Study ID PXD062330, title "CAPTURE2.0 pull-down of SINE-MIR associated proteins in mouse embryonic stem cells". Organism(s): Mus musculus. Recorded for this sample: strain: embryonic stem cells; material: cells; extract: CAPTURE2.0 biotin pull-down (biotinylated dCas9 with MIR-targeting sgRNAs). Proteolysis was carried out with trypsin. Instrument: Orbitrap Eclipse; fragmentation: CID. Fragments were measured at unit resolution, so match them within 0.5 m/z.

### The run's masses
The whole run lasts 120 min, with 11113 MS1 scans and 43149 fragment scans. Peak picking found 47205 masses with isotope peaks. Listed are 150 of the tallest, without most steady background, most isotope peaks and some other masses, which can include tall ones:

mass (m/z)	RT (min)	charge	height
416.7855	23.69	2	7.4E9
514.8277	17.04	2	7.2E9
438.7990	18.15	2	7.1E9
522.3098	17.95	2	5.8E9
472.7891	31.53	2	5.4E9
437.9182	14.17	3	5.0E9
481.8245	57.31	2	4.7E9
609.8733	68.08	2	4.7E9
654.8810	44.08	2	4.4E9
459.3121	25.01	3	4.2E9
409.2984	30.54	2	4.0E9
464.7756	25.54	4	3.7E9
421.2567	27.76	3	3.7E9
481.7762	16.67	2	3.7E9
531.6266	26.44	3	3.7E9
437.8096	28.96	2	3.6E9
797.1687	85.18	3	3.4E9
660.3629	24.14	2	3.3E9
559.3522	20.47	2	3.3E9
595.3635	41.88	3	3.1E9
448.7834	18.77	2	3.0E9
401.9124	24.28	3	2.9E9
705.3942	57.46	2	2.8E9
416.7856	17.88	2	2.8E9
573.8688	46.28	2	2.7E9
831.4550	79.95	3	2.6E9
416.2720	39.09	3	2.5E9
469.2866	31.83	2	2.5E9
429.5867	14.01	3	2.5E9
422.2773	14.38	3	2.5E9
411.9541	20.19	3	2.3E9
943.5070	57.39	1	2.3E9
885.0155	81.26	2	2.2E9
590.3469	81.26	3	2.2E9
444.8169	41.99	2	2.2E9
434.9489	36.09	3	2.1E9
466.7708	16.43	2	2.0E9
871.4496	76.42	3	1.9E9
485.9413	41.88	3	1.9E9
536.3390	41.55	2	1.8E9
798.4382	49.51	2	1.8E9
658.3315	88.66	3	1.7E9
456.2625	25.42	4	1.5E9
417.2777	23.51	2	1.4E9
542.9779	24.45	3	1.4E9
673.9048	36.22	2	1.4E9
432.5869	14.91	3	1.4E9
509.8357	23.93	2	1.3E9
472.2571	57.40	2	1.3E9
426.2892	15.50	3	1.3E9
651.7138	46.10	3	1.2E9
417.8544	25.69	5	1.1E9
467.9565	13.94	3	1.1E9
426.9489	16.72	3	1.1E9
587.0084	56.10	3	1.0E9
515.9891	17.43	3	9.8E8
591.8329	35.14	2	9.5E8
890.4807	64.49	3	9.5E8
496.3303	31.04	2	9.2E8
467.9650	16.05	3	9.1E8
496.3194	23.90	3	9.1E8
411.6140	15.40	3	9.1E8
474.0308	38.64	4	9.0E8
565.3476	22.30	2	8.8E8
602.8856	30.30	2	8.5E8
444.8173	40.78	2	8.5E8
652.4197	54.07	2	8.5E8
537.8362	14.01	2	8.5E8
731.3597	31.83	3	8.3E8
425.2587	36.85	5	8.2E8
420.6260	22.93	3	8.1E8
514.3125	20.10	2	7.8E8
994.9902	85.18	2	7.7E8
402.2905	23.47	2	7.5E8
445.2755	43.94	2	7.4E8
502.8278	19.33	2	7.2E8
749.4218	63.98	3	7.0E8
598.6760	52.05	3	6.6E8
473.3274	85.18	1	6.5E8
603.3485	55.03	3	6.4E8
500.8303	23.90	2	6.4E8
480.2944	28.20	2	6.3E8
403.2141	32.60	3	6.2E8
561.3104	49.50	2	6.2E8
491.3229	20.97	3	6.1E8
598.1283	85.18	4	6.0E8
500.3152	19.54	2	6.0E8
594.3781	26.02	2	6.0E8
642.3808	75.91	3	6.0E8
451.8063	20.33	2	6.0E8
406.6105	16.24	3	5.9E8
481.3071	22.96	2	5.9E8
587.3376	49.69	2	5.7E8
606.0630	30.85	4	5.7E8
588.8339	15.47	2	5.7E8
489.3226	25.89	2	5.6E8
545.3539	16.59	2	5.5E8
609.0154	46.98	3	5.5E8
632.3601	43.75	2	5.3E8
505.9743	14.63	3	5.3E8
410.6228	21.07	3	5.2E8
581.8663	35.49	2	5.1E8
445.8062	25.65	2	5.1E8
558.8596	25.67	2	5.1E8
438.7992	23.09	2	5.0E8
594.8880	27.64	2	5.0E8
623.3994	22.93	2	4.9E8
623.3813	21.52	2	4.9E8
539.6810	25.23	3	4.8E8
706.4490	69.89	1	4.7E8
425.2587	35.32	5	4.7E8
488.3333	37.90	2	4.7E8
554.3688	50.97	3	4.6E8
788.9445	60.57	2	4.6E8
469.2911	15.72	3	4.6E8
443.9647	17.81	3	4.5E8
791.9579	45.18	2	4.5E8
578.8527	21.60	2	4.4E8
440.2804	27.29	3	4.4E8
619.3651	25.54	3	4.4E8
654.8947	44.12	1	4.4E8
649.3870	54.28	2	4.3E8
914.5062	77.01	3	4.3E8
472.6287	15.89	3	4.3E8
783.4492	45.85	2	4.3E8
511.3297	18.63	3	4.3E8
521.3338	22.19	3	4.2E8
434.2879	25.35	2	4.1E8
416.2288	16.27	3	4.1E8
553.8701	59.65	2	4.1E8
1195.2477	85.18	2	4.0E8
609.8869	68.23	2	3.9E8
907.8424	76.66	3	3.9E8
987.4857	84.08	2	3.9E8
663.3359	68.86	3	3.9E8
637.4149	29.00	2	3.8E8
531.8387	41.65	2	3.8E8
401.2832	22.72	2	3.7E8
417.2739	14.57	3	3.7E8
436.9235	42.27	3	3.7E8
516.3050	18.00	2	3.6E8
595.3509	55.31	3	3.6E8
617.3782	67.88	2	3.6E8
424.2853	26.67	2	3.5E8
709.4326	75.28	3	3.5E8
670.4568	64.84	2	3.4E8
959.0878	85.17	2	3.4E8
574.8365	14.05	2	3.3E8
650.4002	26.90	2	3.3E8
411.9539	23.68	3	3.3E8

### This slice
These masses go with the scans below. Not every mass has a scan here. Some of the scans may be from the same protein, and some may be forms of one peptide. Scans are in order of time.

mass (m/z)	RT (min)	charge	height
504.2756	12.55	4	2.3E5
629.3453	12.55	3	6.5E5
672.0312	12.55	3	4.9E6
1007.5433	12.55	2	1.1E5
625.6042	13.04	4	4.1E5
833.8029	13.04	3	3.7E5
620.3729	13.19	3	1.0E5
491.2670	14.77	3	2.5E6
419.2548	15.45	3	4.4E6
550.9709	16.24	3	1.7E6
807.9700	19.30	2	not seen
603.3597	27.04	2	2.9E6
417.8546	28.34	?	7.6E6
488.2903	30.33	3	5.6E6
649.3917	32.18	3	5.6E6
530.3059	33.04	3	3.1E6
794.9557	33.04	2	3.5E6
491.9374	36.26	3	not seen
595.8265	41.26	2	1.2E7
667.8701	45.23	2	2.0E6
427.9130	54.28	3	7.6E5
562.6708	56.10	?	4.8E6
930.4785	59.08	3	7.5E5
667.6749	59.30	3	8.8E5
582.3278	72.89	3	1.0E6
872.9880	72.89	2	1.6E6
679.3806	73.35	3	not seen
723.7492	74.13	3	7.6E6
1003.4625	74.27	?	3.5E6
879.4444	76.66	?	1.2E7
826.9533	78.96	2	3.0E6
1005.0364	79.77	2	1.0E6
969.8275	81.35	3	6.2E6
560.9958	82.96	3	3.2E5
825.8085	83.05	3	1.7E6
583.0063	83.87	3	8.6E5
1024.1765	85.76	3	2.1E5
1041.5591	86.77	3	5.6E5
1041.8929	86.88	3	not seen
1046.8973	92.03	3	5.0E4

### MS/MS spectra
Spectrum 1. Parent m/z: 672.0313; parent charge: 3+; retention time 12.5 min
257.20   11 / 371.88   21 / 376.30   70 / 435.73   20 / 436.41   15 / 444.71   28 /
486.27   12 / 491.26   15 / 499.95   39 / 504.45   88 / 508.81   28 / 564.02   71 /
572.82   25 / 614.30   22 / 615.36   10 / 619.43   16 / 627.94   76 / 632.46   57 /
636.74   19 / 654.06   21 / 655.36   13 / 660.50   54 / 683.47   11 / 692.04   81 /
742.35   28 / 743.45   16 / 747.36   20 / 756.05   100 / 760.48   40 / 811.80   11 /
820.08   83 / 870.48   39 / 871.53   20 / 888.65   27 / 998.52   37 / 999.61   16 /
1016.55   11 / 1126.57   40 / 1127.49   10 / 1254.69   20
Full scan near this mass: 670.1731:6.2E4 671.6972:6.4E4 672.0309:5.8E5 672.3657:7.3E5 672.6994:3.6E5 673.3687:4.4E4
Peak assignments:
376.30,y1 +K(+229.16)
504.45,y2 +Q
632.46,y3 +Q
760.48,y4 +Q
888.65,y5 +Q
444.71,y5++
1016.55,y6 +Q
508.81,y6++
572.82,y7++ +Q
636.74,y8++ +Q
486.27,b2 +(+229.16)-QQ
614.30,b3 +Q
742.35,b4 +Q
870.48,b5 +Q
998.52,b6 +Q
499.95,b6++
1126.57,b7 +Q
564.02,b7++
1254.69,b8 +Q
627.94,b8++
692.04,b9++ +Q
756.05,b10++ +Q
820.08,b11++ +Q
371.88,b4++ or y4-H2O++
435.73,b5++ or y5-H2O++
491.26,b6-H2O++ or b6-NH3++
747.36,b10-H2O++ or b10-NH3++
999.61,b6 isotope
1127.49,b7 isotope
First choice: (+229.16)-QQQQQQQQQQQK(+229.16) (near certain, 99%)
Source protein: RRM domain-containing protein (Alyreffm10, B9EJS2)

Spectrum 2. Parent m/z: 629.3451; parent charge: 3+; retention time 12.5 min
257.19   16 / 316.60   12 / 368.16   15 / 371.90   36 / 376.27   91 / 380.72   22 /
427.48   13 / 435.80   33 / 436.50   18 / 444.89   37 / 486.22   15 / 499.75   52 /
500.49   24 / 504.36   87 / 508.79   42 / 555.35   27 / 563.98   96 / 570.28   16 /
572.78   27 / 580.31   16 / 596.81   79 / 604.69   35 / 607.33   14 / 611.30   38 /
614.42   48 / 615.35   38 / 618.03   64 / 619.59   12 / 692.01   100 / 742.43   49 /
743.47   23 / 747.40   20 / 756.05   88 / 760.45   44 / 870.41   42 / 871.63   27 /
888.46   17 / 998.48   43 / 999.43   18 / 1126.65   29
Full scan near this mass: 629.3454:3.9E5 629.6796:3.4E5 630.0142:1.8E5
Compared with scan 1, this peptide measures about 128.06 Da lighter. The two peak together, so the shorter may have broken off the longer in the ion source. Recurring here: scan 1's b10++, y1, y2, y4, y5, y5++, y6++ and y7++.
Peak assignments:
376.27,y1 +K(+229.16)
504.36,y2 +Q
760.45,y4 +QQ
380.72,y4++
888.46,y5 +Q
444.89,y5++
508.79,y6++ +Q
572.78,y7++ +Q
486.22,b2 +(+229.16)-QQ
742.43,b4 +QQ
870.41,b5 +Q
435.80,b5++
998.48,b6 +Q
499.75,b6++
1126.65,b7 +Q
563.98,b7++
692.01,b9++ +QQ
756.05,b10++ +Q
614.42,b3 or y3-H2O
999.43,b6 isotope
First choice: (+229.16)-QQQQQQQQQQK(+229.16) (near certain, 99%)
Source protein: RRM domain-containing protein (Alyreffm10, B9EJS2) (or a close relative)

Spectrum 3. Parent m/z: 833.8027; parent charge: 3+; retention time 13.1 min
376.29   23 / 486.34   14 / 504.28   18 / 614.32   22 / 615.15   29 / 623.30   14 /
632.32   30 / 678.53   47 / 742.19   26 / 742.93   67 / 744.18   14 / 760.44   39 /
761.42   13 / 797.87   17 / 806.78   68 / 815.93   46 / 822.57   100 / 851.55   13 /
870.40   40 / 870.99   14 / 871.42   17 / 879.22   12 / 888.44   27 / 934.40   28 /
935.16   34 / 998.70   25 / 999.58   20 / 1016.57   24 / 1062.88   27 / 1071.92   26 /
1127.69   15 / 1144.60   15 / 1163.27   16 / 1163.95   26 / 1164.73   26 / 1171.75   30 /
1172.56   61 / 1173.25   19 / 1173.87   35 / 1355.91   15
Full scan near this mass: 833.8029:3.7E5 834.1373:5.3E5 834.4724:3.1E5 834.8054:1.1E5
Compared with scan 1, this peptide measures about 485.31 Da heavier. The peaks in common include that scan's y1, y2, y3, y4, y5 and y6. Moved by the same mass, divided by the ion's charge: scan 1's b5 to 1355.91 (b7 here), b7++ to 806.78 (b9++ here), b9++ to 934.40 (b11++ here), b10++ to 998.70 (b12++ here).
Peak assignments:
376.29,y1 +K(+229.16)
504.28,y2 +Q
632.32,y3 +Q
760.44,y4 +Q
888.44,y5 +Q
1016.57,y6 +Q
1144.60,y7 +Q
1071.92,y13++
1355.91,b7
678.53,b7++
806.78,b9++ +QQ
934.40,b11++ +QQ
998.70,b12++ +Q
486.34,y2-H2O or b4++
614.32,b6++ or y3-H2O
870.40,b10++ or y5-H2O
761.42,y4 isotope
First choice: (+229.16)-QK(+229.16)QQQQQQQQQQQK(+229.16) (near certain, 99%)
Source protein: RRM domain-containing protein (Alyreffm10, B9EJS2)

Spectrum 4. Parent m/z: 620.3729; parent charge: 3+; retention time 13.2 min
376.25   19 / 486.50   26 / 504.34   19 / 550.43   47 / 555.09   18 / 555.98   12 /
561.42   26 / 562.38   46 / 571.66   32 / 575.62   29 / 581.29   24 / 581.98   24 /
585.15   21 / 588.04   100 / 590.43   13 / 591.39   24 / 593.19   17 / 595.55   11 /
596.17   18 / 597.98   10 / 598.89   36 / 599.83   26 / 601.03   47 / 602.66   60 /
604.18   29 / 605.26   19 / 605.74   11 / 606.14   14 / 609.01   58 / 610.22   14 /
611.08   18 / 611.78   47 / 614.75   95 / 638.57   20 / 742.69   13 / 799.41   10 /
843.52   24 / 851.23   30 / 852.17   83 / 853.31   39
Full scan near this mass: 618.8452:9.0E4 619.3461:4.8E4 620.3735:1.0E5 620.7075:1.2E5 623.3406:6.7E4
Peak assignments:
376.25,y1 +K(+229.16)
504.34,y2 +Q
843.52,b3 +(+229.16)-QK(+229.16)Q
486.50,b4++ +Q
550.43,b5++ +Q
742.69,b8++ +QQQ
First choice: (+229.16)-QK(+229.16)QQQQQQK(+229.16) (near certain, 99%)
Source protein: a variant or close relative of RRM domain-containing protein (Alyreffm10, B9EJS2)

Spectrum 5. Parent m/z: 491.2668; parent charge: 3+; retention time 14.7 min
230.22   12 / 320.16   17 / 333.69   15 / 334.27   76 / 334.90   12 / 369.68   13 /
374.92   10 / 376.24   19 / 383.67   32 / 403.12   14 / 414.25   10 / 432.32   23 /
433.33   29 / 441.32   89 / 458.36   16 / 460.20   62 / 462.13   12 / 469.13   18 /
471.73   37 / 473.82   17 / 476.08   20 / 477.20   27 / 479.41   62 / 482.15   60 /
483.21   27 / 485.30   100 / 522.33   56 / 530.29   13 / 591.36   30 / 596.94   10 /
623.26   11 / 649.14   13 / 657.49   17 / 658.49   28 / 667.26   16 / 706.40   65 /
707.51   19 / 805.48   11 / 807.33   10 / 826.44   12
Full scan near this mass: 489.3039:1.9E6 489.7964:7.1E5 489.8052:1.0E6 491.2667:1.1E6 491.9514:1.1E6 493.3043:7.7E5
Peak assignments:
376.24,y1 +K(+229.16)
433.33,y2 +G
591.36,y4 +TG
706.40,y5 +D
805.48,y6 +V
403.12,y6++
471.73,y7++ +H
530.29,b3 +(+229.16)-GQN(+0.98)
667.26,b4 +H
334.27,b4++
383.67,b5++ +V
441.32,b6++ +D
374.92,b5-H2O++
432.32,b6-H2O++
485.30,p-H2O+++
707.51,y5 isotope
First choice: (+229.16)-GQN(+0.98)HVDTGGK(+229.16) (very likely, 85%); else (+229.16)-GQ(+0.98)NHVDTGGK(+229.16) (long shot, 15%)
The fragments leave the site open.
Source protein: RRM domain-containing protein (Alyreffm10, B9EJS2)

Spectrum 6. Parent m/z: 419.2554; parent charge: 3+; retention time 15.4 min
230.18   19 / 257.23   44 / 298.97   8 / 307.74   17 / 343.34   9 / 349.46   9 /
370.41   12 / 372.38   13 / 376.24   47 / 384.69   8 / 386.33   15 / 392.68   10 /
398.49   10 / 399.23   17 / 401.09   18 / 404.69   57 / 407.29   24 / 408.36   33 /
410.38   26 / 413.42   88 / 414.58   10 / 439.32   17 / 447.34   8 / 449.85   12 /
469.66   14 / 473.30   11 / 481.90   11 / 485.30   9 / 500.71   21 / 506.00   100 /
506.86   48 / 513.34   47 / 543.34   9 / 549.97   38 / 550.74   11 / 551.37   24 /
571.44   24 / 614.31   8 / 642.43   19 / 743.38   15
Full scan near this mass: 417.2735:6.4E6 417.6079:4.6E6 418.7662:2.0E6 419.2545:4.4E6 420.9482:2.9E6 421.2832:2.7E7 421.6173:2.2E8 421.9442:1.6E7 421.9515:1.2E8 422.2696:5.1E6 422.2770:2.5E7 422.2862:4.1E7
Peak assignments:
376.24,y1 +K(+229.16)
513.34,y2 +H
257.23,y2++
614.31,y3 +T
307.74,y3++
343.34,y4++ +A
407.29,y5++ +Q
485.30,y7++ +VG
386.33,b2 +(+229.16)-GV
571.44,b4 +GQ
642.43,b5 +A
743.38,b6 +T
372.38,b6++
413.42,p-H2O+++
First choice: (+229.16)-GVGQATHK(+229.16) (near certain, 99%)
Source protein: Kinesin-like protein KIF20A (Kif20a, P97329)

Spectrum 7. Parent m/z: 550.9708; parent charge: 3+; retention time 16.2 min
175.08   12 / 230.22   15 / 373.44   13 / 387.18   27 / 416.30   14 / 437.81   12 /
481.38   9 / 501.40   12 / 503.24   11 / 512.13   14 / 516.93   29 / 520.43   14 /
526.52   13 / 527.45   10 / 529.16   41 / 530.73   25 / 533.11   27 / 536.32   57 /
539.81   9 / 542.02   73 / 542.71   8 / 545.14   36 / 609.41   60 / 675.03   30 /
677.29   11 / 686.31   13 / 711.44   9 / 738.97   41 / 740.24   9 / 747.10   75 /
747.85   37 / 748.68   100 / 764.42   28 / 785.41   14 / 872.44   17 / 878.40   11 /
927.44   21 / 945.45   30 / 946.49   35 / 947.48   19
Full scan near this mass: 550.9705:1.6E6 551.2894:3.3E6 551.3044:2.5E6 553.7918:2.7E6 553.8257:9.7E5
Peak assignments:
175.08,y1 +R
878.40,y8
533.11,y10++ +GE
387.18,b3++ +(+229.16)-K(+229.16)GE
437.81,b4++ +T
481.38,b5++ +S
516.93,b6++ +A
609.41,b8++ +AN
675.03,b9++ +M
738.97,b10++ +Q
416.30,y3-H2O
545.14,p-H2O+++
First choice: (+229.16)-K(+229.16)GETSAANMQR (near certain, 99%)
Source protein: DNA ligase (Lig1, Q3U4X8)

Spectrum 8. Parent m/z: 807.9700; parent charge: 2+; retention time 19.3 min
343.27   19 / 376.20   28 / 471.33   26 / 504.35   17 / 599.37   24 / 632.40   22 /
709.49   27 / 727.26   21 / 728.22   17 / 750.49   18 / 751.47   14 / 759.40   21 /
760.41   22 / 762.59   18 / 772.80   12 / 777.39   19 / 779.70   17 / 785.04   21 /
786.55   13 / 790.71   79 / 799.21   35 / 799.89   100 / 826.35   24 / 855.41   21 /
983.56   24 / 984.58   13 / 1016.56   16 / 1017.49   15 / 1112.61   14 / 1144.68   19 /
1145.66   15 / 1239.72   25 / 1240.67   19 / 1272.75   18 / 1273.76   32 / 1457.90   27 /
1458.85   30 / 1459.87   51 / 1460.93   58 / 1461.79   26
Peak assignments:
376.20,y1 +K(+229.16)
504.35,y2 +Q
632.40,y3 +Q
760.41,y4 +Q
1016.56,y6 +QQ
1144.68,y7 +Q
1272.75,y8 +Q
343.27,b1 +(+229.16)-L
471.33,b2 +Q
599.37,b3 +Q
855.41,b5 +QQ
983.56,b6 +Q
1239.72,b8 +QQ
709.49,b4-H2O
799.21,p-H2O++
799.89,p-NH3++
984.58,b6 isotope
1145.66,y7 isotope
1240.67,b8 isotope
First choice: (+229.16)-LQQQQQQQK(+229.16) (near certain, 99%)
Source protein: RRM domain-containing protein (Alyreffm10, B9EJS2)

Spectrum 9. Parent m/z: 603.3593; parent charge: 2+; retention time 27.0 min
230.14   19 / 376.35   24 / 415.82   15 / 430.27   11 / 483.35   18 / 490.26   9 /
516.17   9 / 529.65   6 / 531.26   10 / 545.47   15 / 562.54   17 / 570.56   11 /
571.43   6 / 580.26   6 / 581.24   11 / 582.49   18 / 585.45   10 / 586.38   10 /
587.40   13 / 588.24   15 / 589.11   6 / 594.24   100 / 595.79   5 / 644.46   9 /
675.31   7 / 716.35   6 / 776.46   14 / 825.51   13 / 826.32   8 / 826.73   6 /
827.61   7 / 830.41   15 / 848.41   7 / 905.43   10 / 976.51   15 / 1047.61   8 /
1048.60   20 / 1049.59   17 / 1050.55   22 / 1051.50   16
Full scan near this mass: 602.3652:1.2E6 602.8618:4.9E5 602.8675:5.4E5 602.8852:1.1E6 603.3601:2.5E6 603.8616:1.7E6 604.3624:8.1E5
Peak assignments:
376.35,y1 +K(+229.16)
675.31,y4 +IGE
776.46,y5 +T
905.43,y6 +E
430.27,b2 +(+229.16)-AE
531.26,b3 +T
644.46,b4 +I
830.41,b6 +GE
594.24,p-H2O++
First choice: (+229.16)-AETIGEK(+229.16) (near certain, 98%)
Source protein: High mobility group protein HMGI-C (Hmga2, P52927)

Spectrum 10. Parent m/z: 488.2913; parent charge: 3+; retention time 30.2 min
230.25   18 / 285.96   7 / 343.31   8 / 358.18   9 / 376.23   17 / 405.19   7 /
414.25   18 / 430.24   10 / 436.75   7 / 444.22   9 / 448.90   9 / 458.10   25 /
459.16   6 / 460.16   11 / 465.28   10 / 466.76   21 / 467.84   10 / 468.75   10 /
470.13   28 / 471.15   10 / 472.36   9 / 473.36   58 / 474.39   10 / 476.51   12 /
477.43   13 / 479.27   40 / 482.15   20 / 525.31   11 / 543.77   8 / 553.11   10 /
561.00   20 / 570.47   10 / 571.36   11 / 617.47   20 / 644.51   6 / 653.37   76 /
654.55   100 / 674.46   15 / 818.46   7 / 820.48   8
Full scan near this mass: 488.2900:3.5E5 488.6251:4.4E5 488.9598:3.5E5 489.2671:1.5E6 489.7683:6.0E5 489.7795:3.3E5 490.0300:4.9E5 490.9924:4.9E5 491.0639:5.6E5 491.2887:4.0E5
Peak assignments:
376.23,y1 +K(+229.16)
473.36,y2 +P
525.31,y6++
561.00,y7++ +A
343.31,b1 +(+229.16)-L
414.25,b2 +A
674.46,b4 +PY
358.18,y1-H2O
474.39,y2 isotope
First choice: (+229.16)-LAPYC(+57.02)RPK(+229.16) (near certain, 99%)
Source protein: RRM domain-containing protein (Alyreffm10, B9EJS2)

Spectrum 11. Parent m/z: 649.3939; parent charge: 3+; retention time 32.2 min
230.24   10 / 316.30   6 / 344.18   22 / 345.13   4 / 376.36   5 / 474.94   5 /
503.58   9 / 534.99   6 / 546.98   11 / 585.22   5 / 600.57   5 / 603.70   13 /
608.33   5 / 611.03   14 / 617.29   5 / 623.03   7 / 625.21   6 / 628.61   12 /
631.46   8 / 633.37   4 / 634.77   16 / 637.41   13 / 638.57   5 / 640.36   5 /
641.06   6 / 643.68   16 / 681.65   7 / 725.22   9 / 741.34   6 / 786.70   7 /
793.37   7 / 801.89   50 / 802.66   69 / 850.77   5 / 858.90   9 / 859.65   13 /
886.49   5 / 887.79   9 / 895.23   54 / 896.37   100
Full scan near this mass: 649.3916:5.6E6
Peak assignments:
376.36,y1 +K(+229.16)
474.94,y5++
503.58,y6++ +G
546.98,y7++ +S
603.70,y8++ +L
681.65,y10++ +GV
725.22,y11++ +S
801.89,y13++ +PG
344.18,b1 +(+229.16)-N
585.22,b4 +PGS
741.34,b6 +GV
316.30,a1
643.68,p-H2O+++
First choice: (+229.16)-NPGSGVLSGGGTK(+229.16)K(+229.16) (near certain, 99%)
Source protein: RRM domain-containing protein (Alyreffm10, B9EJS2)

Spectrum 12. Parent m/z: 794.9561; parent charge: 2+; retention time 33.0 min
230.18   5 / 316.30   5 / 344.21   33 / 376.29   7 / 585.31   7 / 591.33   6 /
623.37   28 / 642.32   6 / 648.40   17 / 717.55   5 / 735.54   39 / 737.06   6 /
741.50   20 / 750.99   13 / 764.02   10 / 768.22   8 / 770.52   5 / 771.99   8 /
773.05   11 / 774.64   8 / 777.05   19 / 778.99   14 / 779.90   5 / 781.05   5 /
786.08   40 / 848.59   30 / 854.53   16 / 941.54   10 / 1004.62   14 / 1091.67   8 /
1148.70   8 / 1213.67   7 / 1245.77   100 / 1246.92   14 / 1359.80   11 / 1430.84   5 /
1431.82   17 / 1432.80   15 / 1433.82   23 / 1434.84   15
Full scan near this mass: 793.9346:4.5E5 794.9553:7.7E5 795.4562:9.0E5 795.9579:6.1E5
Relative to scan 11, the neutral mass is about 357.26 Da lighter. The peaks in common include that scan's b1, b4, b6 and y1. Shifted by that mass, divided by the ion's charge: that scan's y13++ to 623.37 (y12++ here).
Peak assignments:
376.29,y1 +K(+229.16)
591.33,y4 +GGT
648.40,y5 +G
735.54,y6 +S
848.59,y7 +L
1004.62,y9 +GV
1091.67,y10 +S
1148.70,y11 +G
1245.77,y12 +P
623.37,y12++
344.21,b1 +(+229.16)-N
585.31,b4 +PGS
642.32,b5 +G
741.50,b6 +V
854.53,b7 +L
941.54,b8 +S
1213.67,b12
717.55,y6-H2O
316.30,a1
786.08,p-H2O++
1246.92,y12 isotope
First choice: (+229.16)-NPGSGVLSGGGTK(+229.16) (near certain, 99%)
Source protein: RRM domain-containing protein (Alyreffm10, B9EJS2)

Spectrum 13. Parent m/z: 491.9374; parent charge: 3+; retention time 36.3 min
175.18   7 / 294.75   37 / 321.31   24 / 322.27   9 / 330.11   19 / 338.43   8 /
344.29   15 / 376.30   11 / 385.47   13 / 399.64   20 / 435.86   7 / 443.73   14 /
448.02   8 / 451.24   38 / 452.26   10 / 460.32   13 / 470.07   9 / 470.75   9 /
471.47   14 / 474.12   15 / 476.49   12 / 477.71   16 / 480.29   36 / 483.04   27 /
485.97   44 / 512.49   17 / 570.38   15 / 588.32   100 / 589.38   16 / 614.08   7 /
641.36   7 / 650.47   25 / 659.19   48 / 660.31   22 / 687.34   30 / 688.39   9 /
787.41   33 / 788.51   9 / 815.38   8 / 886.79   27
Peak assignments:
175.18,y1 +R
451.24,y3 +FE
687.34,y5 +VH
344.29,y5++
815.38,y6 +Q
787.41,b6
512.49,b8++ +VH
650.47,b10++ +FE
321.31,b5-H2O++
385.47,b6-H2O++
294.75,y4++ or b4++
330.11,b5++ or y8+++
443.73,y7++ or b7++
570.38,b4-H2O or y10-H2O++
588.32,y4 or b4
485.97,p-H2O+++
452.26,y3 isotope
688.39,y5 isotope
788.51,b6 isotope
First choice: (+229.16)-SLGTAQVHFER (near certain, 99%)
Source protein: RRM domain-containing protein (Alyreffm10, B9EJS2)

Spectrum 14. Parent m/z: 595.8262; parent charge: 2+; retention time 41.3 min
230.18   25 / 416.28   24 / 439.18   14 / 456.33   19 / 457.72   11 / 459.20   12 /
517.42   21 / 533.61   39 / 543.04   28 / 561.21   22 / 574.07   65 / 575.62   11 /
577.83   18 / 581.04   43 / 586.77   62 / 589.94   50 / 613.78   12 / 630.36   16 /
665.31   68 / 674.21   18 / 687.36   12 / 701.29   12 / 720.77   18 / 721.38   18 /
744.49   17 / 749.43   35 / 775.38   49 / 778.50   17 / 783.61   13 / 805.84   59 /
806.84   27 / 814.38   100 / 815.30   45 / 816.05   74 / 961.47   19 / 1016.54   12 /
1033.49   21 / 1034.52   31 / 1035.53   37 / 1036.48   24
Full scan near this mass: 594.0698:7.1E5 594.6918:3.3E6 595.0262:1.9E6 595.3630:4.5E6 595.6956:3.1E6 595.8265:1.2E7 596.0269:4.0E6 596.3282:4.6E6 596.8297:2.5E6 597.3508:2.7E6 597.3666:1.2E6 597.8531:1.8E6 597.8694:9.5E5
Peak assignments:
561.21,y6
674.21,y7 +L
775.38,y8 +T
416.28,b1 +(+229.16)-W
517.42,b2 +T
630.36,b3 +L
687.36,b4 +G
744.49,b5 +G
1016.54,b8 +SQG
586.77,p-H2O++
First choice: (+229.16)-WTLGGSQGR (near certain, 99%)
Source protein: RRM domain-containing protein (Alyreffm10, B9EJS2)

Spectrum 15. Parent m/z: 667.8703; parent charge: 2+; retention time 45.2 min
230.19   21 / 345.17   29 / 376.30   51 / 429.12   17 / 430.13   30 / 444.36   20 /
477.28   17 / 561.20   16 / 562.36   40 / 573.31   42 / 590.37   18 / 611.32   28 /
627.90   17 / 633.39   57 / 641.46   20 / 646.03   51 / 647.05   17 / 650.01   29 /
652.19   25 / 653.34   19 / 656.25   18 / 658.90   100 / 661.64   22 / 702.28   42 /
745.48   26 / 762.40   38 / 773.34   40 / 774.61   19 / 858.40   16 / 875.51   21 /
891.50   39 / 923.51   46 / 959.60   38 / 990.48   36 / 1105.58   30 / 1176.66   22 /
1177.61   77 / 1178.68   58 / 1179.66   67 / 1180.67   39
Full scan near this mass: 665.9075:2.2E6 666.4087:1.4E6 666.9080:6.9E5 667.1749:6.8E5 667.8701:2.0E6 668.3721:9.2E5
Peak assignments:
376.30,y1 +K(+229.16)
562.36,y2 +W
633.39,y3 +A
762.40,y4 +E
891.50,y5 +E
990.48,y6 +V
345.17,b1 +(+229.16)-D
444.36,b2 +V
573.31,b3 +E
702.28,b4 +E
773.34,b5 +A
959.60,b6 +W
745.48,y4-NH3 or a5
658.90,p-H2O++
First choice: (+229.16)-DVEEAWK(+229.16) (near certain, 99%)
Source protein: Kinesin-like protein KIF20A (Kif20a, P97329) (or a close relative)

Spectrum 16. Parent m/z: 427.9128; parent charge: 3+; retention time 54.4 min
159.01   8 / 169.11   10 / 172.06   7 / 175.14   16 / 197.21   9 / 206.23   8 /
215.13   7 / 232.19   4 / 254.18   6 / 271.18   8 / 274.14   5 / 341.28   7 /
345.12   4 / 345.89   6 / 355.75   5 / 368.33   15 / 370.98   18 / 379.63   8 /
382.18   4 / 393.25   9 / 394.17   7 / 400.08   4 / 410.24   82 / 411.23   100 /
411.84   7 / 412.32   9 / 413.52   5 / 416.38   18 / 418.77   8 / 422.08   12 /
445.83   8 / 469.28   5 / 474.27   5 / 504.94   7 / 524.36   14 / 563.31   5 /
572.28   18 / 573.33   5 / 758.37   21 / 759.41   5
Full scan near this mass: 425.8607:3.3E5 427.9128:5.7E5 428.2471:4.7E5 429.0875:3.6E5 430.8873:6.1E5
Peak assignments:
175.14,y1 +R
274.14,y2 +V
411.23,y3 +H
206.23,y3++
524.36,y4 +I
355.75,y5++ +W
469.28,y7++ +LN
345.12,b1 +(+229.16)-D
572.28,b3 +LN
758.37,b4 +W
379.63,b4++
504.94,b6++ +IH
393.25,y3-H2O
370.98,b4-H2O++
422.08,p-H2O+++
159.01,immonium W
573.33,b3 isotope
759.41,b4 isotope
First choice: (+229.16)-DLNWIHVR (near certain, 99%)
Source protein: Kinesin-like protein KIF20A (Kif20a, P97329)

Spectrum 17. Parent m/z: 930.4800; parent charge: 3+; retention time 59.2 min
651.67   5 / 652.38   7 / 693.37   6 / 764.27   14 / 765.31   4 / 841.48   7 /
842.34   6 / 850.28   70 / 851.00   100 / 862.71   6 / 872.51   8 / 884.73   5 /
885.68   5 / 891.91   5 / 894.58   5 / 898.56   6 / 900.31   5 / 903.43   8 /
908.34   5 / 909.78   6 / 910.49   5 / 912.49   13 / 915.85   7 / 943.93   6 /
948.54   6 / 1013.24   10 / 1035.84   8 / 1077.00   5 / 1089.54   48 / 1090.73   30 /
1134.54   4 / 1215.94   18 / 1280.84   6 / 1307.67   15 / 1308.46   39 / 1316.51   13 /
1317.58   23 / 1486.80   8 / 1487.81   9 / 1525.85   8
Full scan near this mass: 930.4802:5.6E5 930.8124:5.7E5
Peak assignments:
903.43,y8
1486.80,y13
850.28,y15++ +GR
1013.24,y18++ +PLD
1134.54,y21++ +NGA
1215.94,y22++ +Y
693.37,b4
764.27,b5 +A
1089.54,b8 +PLD
943.93,b15++
1035.84,b17++ +LA
1307.67,b22++
841.48,y15-H2O++
765.31,b5 isotope
1090.73,b8 isotope
1487.81,y13 isotope
First choice: (+229.16)-EYNGAPLDGRPMNIQLATSQIDR selected as M+1 (near certain, 98%)
Source protein: RRM domain-containing protein (Alyreffm10, B9EJS2)

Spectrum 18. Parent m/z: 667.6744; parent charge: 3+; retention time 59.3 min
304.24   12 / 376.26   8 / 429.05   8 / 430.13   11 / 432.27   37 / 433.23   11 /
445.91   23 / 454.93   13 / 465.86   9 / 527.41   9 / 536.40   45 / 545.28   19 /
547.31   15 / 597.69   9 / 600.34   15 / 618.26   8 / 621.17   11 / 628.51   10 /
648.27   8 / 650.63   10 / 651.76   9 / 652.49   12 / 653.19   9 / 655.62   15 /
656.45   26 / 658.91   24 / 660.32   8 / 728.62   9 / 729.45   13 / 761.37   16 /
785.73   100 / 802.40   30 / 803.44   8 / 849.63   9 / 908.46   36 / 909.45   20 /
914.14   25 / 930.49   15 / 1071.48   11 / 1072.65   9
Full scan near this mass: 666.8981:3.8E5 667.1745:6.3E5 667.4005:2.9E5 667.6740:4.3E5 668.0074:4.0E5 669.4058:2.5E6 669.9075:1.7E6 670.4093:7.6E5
Peak assignments:
304.24,y2 +ER
432.27,y3 +Q
545.28,y4 +I
802.40,y6 +EQ
930.49,y7 +Q
465.86,y7++
547.31,y8++ +Y
621.17,y9++ +F
660.32,b4
761.37,b5 +T
908.46,b6 +F
454.93,b6++
1071.48,b7 +Y
536.40,b7++
600.34,b8++ +Q
785.73,b11++ +EQI
849.63,b12++ +Q
914.14,b13++ +E
429.05,b2-NH3
433.23,y3 isotope
803.44,y6 isotope
909.45,b6 isotope
1072.65,b7 isotope
First choice: (+229.16)-ESLTTFYQEQIQER (near certain, 99%)
Source protein: Kinesin-like protein KIF20A (Kif20a, P97329)

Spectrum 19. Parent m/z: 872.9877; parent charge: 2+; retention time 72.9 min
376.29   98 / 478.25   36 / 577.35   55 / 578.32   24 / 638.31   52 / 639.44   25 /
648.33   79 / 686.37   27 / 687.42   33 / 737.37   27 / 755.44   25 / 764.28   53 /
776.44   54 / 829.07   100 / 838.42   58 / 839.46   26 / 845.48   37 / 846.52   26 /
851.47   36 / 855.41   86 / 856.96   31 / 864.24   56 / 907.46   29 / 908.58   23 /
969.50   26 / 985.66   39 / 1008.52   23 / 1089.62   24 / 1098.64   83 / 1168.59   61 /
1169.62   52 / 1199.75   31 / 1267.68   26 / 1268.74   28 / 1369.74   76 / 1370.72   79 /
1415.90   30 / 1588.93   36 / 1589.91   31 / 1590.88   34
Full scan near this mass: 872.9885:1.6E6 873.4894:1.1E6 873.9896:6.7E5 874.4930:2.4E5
Peak assignments:
376.29,y1 +K(+229.16)
638.31,y3 +FD
737.37,y4 +V
838.42,y5 +T
969.50,y6 +M
1168.59,y8 +AQ
1267.68,y9 +V
478.25,b2 +(+229.16)-TF
577.35,b3 +V
648.33,b4 +A
776.44,b5 +Q
907.46,b6 +M
1008.52,b7 +T
1369.74,b10 +VFD
1089.62,b8-H2O
864.24,p-H2O++
578.32,b3 isotope
639.44,y3 isotope
839.46,y5 isotope
1169.62,y8 isotope
1370.72,b10 isotope
First choice: (+229.16)-TFVAQMTVFDK(+229.16) (near certain, 99%)
Source protein: Polycomb protein Suz12 (Suz12, Q80U70)

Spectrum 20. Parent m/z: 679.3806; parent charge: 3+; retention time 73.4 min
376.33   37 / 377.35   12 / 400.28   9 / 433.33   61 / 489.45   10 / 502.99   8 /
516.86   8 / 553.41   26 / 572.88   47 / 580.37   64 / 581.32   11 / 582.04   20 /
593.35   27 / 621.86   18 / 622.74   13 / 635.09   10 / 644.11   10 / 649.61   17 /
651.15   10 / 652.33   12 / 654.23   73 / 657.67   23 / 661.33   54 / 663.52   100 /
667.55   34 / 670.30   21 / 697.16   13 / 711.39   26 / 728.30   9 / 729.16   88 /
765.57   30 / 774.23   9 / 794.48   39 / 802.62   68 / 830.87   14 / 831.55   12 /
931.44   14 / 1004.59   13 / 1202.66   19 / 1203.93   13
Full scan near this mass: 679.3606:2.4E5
Peak assignments:
376.33,y1 +K(+229.16)
433.33,y2 +G
580.37,y3 +F
711.39,y4 +M
931.44,y6 +GY
516.86,y7++ +T
621.86,y9++ +PI
657.67,y10++ +A
400.28,b2 +(+229.16)-VA
794.48,b6
1004.59,b8 +PI
502.99,b8++
553.41,b9++ +T
582.04,b10++ +G
663.52,b11++ +Y
729.16,b12++ +M
802.62,b13++ +F
830.87,b14++ +G
572.88,b10-H2O++
377.35,y1 isotope
581.32,y3 isotope
First choice: (+229.16)-VAPPEAPITGYMFGK(+229.16) (near certain, 99%)
Source protein: Poly [ADP-ribose] polymerase 2 (Parp2, O88554)

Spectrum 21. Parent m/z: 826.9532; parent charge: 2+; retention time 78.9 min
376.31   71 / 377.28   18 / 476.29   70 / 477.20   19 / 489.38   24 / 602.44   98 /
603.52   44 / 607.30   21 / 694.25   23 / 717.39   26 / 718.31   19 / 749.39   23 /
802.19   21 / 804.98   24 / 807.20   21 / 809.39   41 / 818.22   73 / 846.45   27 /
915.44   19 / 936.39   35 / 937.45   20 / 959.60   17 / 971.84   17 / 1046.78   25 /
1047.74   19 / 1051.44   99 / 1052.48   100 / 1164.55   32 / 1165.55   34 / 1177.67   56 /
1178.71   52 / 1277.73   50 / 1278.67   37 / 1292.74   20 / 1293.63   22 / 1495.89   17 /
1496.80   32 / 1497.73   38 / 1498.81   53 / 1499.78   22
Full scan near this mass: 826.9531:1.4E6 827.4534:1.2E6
Peak assignments:
376.31,y1 +K(+229.16)
489.38,y2 +I
602.44,y3 +I
717.39,y4 +D
846.45,y5 +E
959.60,y6 +L
1046.78,y7 +S
1177.67,y8 +M
1292.74,y9 +D
476.29,b2 +(+229.16)-MD
607.30,b3 +M
694.25,b4 +S
936.39,b6 +LE
1051.44,b7 +D
1164.55,b8 +I
1277.73,b9 +I
818.22,p-H2O++
377.28,y1 isotope
477.20,b2 isotope
603.52,y3 isotope
937.45,b6 isotope
1047.74,y7 isotope
1178.71,y8 isotope
1278.67,b9 isotope
First choice: (+229.16)-MDMSLEDIIK(+229.16) (likely, 75%); else (+229.16)-MDMSLEDILK(+229.16) (long shot, 25%)
These differ only by I and L, which have the same mass.
Source protein: RRM domain-containing protein (Alyreffm10, B9EJS2)

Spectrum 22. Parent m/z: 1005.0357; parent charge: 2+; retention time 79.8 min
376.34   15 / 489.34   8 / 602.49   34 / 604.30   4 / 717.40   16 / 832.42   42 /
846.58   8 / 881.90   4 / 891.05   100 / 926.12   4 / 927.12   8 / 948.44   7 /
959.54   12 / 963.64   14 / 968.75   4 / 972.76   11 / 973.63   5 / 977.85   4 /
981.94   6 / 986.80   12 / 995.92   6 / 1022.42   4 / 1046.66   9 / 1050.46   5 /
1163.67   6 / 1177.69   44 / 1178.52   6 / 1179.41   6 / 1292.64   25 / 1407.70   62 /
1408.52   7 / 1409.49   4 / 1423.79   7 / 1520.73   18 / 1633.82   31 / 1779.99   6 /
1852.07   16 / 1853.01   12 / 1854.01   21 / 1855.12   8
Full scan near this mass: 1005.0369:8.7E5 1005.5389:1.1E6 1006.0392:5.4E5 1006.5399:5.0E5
Peak assignments:
376.34,y1 +K(+229.16)
489.34,y2 +I
602.49,y3 +I
846.58,y5 +ED
959.54,y6 +L
1046.66,y7 +S
1177.69,y8 +M
1423.79,y10 +MD
891.05,y11++ +K(+229.16)
948.44,y12++ +D
832.42,b5
963.64,b6 +M
1050.46,b7 +S
1163.67,b8 +L
1407.70,b10 +ED
1520.73,b11 +I
1633.82,b12 +I
1022.42,a7
717.40,b4 or y4
1292.64,b9 or y9
995.92,p-H2O++
1178.52,y8 isotope
1408.52,b10 isotope
First choice: (+42.01)-ADK(+229.16)MDMSLEDIIK(+229.16) (likely, 75%); else (+42.01)-ADK(+229.16)MDMSLEDILK(+229.16) (long shot, 25%)
These differ only by I and L, which have the same mass.
Source protein: RRM domain-containing protein (Alyreffm10, B9EJS2)

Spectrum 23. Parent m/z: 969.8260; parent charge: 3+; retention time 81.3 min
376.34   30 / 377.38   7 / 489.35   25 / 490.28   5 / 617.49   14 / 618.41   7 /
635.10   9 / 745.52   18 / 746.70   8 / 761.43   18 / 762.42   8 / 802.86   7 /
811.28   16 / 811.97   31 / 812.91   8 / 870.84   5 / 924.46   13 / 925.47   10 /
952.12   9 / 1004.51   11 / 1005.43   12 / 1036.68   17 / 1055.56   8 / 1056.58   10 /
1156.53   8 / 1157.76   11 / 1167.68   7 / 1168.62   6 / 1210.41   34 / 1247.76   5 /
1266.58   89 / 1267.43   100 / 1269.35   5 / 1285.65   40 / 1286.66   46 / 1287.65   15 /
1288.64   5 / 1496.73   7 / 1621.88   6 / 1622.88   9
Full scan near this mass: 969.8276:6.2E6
Peak assignments:
376.34,y1 +K(+229.16)
489.35,y2 +L
617.49,y3 +Q
745.52,y4 +Q
1004.51,y6 +C(+57.02)V
1167.68,y7 +Y
1621.88,y11
811.28,y11++
761.43,b5
924.46,b6 +Y
1055.56,b7 +M
1156.53,b8 +T
1285.65,b9 +E
952.12,b14++
1266.58,b19++
377.38,y1 isotope
490.28,y2 isotope
618.41,y3 isotope
746.70,y4 isotope
762.42,b5 isotope
925.47,b6 isotope
1168.62,y7 isotope
First choice: (+229.16)-GFEVVYMTEPIDEYC(+57.02)VQQLK(+229.16) selected as M+1 (likely, 75%); else (+229.16)-GFEVVYMTEPIDEYC(+57.02)VQ(+0.98)QLK(+229.16) (long shot, 5%)
The extra dalton could be deamidation or an isotope peak.
Source protein: Heat shock protein HSP 90-beta (Hsp90ab1, P11499), if the peptide is right

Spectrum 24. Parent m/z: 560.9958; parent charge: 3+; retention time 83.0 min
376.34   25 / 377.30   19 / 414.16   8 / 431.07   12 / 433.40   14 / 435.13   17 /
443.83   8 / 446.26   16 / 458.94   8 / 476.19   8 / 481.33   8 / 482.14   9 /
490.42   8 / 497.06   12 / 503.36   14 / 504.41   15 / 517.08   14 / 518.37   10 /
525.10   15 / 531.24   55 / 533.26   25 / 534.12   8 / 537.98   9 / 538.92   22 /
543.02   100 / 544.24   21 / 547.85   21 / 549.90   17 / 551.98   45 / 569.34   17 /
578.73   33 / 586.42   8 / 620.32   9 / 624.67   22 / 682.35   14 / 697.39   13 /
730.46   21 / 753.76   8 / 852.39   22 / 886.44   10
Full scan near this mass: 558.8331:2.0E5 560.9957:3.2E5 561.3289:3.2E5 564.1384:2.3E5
Peak assignments:
482.14,y4
682.35,y6 +LS
852.39,y8 +GI
476.19,y9++ +V
730.46,b4
886.44,b6 +VG
443.83,b6++
697.39,b11++
569.34,y5 or y10++
First choice: (+229.16)-LSNWVGILSHGLR (near certain, 99%)
Source protein: Poly [ADP-ribose] polymerase 2 (Parp2, O88554)

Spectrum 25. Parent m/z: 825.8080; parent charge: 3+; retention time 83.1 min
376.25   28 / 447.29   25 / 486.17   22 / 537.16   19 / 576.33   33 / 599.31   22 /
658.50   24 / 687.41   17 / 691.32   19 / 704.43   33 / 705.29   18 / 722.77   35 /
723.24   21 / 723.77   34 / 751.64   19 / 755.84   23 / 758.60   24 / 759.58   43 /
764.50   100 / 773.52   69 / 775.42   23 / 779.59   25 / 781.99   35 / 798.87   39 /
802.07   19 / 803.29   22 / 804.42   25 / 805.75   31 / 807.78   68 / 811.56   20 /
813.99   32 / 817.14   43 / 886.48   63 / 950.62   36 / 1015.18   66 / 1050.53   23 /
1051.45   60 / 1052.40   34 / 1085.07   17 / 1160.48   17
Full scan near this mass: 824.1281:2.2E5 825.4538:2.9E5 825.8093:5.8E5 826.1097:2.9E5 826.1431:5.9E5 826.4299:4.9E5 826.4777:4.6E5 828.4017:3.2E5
Peak assignments:
376.25,y1 +K(+229.16)
447.29,y2 +A
576.33,y3 +E
704.43,y4 +Q
537.16,b5++
658.50,b7++ +EL
722.77,b8++ +E
773.52,b9++ +T
886.48,b11++ +LL
950.62,b12++ +Q
1015.18,b13++ +E
1050.53,b14++ +A
687.41,y4-NH3
764.50,b9-H2O++
705.29,y4 isotope
First choice: (+229.16)-DEK(+229.16)IEELETLLQEAK(+229.16) (near certain, 99%)
Source protein: Kinesin-like protein KIF20A (Kif20a, P97329)

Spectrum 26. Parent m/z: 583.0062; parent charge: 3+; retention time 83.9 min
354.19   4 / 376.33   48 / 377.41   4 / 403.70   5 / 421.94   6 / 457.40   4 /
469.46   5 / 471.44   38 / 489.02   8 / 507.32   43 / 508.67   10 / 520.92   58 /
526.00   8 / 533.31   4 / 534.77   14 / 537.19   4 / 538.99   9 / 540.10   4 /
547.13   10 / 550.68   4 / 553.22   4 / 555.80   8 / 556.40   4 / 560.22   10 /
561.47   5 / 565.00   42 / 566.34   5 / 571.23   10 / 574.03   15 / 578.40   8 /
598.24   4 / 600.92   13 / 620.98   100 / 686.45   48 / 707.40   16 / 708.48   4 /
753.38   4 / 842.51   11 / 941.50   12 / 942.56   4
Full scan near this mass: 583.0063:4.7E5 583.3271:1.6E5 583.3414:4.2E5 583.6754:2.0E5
Peak assignments:
376.33,y1 +K(+229.16)
507.32,y2 +M
578.40,y3 +A
707.40,y4 +E
354.19,y4++
403.70,y5++ +V
574.03,y8++ +LQV
842.51,b5
421.94,b5++
941.50,b6 +V
471.44,b6++
520.92,b7++ +V
620.98,b9++ +EA
686.45,b10++ +M
565.00,y8-H2O++
377.41,y1 isotope
708.48,y4 isotope
942.56,b6 isotope
First choice: (+229.16)-EELLQVVEAMK(+229.16) (near certain, 99%)
Source protein: Kinesin-like protein KIF20A (Kif20a, P97329)

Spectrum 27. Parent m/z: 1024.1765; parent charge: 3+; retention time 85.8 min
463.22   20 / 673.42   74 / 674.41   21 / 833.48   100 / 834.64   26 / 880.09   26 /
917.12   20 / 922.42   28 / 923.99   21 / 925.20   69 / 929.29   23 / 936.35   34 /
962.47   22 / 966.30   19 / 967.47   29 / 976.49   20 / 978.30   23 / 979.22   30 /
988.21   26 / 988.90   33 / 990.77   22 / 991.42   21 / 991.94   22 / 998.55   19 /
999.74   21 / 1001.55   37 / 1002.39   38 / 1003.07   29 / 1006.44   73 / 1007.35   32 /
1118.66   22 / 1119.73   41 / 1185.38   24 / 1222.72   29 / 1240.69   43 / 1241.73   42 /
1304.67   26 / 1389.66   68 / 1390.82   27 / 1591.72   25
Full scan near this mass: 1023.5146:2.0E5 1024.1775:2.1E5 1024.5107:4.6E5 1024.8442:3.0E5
Peak assignments:
463.22,y2 +SK(+229.16)
673.42,y4 +PI
833.48,y5 +C(+57.02)
962.47,y6 +E
1222.72,y8 +ME
998.55,b7
1389.66,b10 +YEV
1591.72,b12 +AM
925.20,b14++ +QE
990.77,b15++ +M
1119.73,b17++ +EE
1304.67,b20++ +C(+57.02)PI
674.41,y4 isotope
834.64,y5 isotope
1390.82,b10 isotope
First choice: (+229.16)-LQLLDGEYEVAMQEMEEC(+57.02)PISK(+229.16) (very likely, 90%)
Source protein: Polycomb protein Suz12 (Suz12, Q80U70)

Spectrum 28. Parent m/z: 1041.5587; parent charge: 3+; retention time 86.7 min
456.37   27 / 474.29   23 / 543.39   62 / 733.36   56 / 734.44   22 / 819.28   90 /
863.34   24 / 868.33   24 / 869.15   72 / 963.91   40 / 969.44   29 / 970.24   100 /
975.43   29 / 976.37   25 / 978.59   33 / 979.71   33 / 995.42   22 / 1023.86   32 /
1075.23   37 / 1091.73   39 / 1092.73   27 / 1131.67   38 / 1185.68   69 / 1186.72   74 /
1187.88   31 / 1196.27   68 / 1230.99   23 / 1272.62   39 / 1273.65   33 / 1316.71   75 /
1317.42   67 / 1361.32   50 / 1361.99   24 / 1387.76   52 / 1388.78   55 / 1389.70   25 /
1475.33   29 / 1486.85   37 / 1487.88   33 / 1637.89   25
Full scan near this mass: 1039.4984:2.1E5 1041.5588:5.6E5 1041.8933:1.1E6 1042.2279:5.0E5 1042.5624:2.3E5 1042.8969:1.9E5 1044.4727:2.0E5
Peak assignments:
474.29,y4
733.36,y7 +STA
975.43,y9 +LE
1185.68,y11 +PI
1272.62,y12 +S
1387.76,y13 +D
1486.85,y14 +V
456.37,b2 +(+229.16)-IL
543.39,b3 +S
978.59,b8
1091.73,b9 +L
819.28,b14++
868.33,b15++ +V
969.44,b17++ +DS
1186.72,b21-H2O++
734.44,y7 isotope
1092.73,b9 isotope
1273.65,y12 isotope
1388.78,y13 isotope
1487.88,y14 isotope
First choice: (+229.16)-ILSPPAGLLSDEDVVDSPILESTAADLR (very likely, 90%)
Source protein: Kinesin-like protein KIF20A (Kif20a, P97329)

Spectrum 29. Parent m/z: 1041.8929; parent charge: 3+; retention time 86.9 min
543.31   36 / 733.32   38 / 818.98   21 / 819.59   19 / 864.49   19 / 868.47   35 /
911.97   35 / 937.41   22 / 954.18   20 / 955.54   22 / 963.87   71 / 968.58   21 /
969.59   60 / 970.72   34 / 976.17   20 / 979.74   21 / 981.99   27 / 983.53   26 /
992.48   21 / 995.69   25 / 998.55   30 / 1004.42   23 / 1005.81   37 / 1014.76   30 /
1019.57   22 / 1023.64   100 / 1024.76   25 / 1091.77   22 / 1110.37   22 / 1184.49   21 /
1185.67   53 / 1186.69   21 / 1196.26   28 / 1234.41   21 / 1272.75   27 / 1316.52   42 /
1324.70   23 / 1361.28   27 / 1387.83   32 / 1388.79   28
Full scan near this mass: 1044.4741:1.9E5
Peak assignments:
733.32,y7
1185.67,y11
1272.75,y12 +S
1387.83,y13 +D
543.31,b3 +(+229.16)-ILS
1091.77,b9
818.98,b14++
868.47,b15++ +V
969.59,b17++ +DS
1316.52,b24-H2O++
1186.69,y11 isotope
1388.79,y13 isotope
First choice: (+229.16)-ILSPPAGLLSDEDVVDSPILESTAADLR selected as M+1 (toss-up, 60%)
Source protein: Kinesin-like protein KIF20A (Kif20a, P97329), if the peptide is right

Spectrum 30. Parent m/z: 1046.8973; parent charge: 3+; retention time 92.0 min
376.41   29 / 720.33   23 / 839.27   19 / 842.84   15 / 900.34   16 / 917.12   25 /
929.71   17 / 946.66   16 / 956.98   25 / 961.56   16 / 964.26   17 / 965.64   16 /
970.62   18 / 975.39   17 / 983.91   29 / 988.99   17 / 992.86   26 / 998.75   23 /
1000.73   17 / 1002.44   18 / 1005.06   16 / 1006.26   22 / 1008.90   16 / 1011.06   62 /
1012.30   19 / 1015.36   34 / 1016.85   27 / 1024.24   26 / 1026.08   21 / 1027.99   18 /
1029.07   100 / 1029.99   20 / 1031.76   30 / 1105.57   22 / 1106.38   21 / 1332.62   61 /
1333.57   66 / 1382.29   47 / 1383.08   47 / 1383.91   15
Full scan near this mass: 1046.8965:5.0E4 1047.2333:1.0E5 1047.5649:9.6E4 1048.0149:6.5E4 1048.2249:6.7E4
Peak assignments:
376.41,y1 +K(+229.16)
720.33,y4 +NMV
1105.57,b8
839.27,b13++
1332.62,b22++
1382.29,b23++ +V
First choice: (+229.16)-DLSQMTSITQNDIISTLQSLNMVK(+229.16) (toss-up, 60%)
Source protein: Histone acetyltransferase KAT8 (Kat8, Q9D1P2), if the peptide is right

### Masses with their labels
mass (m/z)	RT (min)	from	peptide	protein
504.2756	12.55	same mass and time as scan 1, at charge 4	(+229.16)-QQQQQQQQQQQK(+229.16)	Alyreffm10
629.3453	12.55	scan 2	(+229.16)-QQQQQQQQQQK(+229.16)	Alyreffm10 (or a close relative)
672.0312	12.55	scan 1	(+229.16)-QQQQQQQQQQQK(+229.16)	Alyreffm10
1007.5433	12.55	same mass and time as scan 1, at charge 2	(+229.16)-QQQQQQQQQQQK(+229.16)	Alyreffm10
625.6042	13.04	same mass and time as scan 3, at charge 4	(+229.16)-QK(+229.16)QQQQQQQQQQQK(+229.16)	Alyreffm10
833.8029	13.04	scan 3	(+229.16)-QK(+229.16)QQQQQQQQQQQK(+229.16)	Alyreffm10
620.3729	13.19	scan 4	(+229.16)-QK(+229.16)QQQQQQK(+229.16)	a variant or close relative of Alyreffm10
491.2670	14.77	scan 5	(+229.16)-GQN(+0.98)HVDTGGK(+229.16) (site uncertain)	Alyreffm10
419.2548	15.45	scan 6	(+229.16)-GVGQATHK(+229.16)	Kif20a
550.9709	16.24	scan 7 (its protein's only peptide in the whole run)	(+229.16)-K(+229.16)GETSAANMQR	Lig1 (rests on one peptide)
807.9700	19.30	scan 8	(+229.16)-LQQQQQQQK(+229.16)	Alyreffm10
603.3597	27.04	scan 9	(+229.16)-AETIGEK(+229.16)	Hmga2
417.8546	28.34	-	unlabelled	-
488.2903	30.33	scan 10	(+229.16)-LAPYC(+57.02)RPK(+229.16)	Alyreffm10
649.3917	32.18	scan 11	(+229.16)-NPGSGVLSGGGTK(+229.16)K(+229.16)	Alyreffm10
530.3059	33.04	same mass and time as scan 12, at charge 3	(+229.16)-NPGSGVLSGGGTK(+229.16)	Alyreffm10
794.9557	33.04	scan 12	(+229.16)-NPGSGVLSGGGTK(+229.16)	Alyreffm10
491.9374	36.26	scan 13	(+229.16)-SLGTAQVHFER	Alyreffm10
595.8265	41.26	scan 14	(+229.16)-WTLGGSQGR	Alyreffm10
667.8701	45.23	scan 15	(+229.16)-DVEEAWK(+229.16)	Kif20a (or a close relative)
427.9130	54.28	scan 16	(+229.16)-DLNWIHVR	Kif20a
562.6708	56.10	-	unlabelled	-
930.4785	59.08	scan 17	(+229.16)-EYNGAPLDGRPMNIQLATSQIDR selected as M+1	Alyreffm10
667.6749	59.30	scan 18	(+229.16)-ESLTTFYQEQIQER	Kif20a
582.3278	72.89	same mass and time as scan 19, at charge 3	(+229.16)-TFVAQMTVFDK(+229.16)	Suz12
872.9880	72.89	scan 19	(+229.16)-TFVAQMTVFDK(+229.16)	Suz12
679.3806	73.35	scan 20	(+229.16)-VAPPEAPITGYMFGK(+229.16)	Parp2
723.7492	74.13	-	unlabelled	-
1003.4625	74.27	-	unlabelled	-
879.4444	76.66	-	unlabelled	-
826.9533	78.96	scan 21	(+229.16)-MDMSLEDIIK(+229.16) (I or L uncertain)	Alyreffm10
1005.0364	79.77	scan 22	(+42.01)-ADK(+229.16)MDMSLEDIIK(+229.16) (I or L uncertain)	Alyreffm10
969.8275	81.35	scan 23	(+229.16)-GFEVVYMTEPIDEYC(+57.02)VQQLK(+229.16) selected as M+1 (uncertain)	Hsp90ab1, if the peptide is right
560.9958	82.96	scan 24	(+229.16)-LSNWVGILSHGLR	Parp2
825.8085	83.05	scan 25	(+229.16)-DEK(+229.16)IEELETLLQEAK(+229.16)	Kif20a
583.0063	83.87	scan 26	(+229.16)-EELLQVVEAMK(+229.16)	Kif20a
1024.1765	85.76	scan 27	(+229.16)-LQLLDGEYEVAMQEMEEC(+57.02)PISK(+229.16)	Suz12
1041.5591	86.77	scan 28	(+229.16)-ILSPPAGLLSDEDVVDSPILESTAADLR	Kif20a
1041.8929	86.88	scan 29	(+229.16)-ILSPPAGLLSDEDVVDSPILESTAADLR selected as M+1 (uncertain)	Kif20a, if the peptide is right
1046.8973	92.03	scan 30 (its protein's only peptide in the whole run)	(+229.16)-DLSQMTSITQNDIISTLQSLNMVK(+229.16) (uncertain)	Kat8, if the peptide is right (rests on one peptide)

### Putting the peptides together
- Scans 1, 2, 3, 4, 5, 8, 10, 11, 12, 13, 14, 17, 21 and 22: 14 peptides of RRM domain-containing protein (Alyreffm10, B9EJS2) or of its close relatives.
- Scans 6, 15, 16, 18, 25, 26 and 28: 7 peptides of Kinesin-like protein KIF20A (Kif20a, P97329). These scans cover residues 5-32, 112-119, 342-356, 560-570 and 630-658 of its 887 residues. 1 of the peptides could also come from a close relative. Scan 29 may belong here too.
- Scans 19 and 27: 2 peptides of Polycomb protein Suz12 (Suz12, Q80U70). These scans cover residues 296-306 and 310-331 of its 741 residues.
- Scans 20 and 24: 2 peptides of Poly [ADP-ribose] polymerase 2 (Parp2, O88554). These scans cover residues 408-435 of its 559 residues.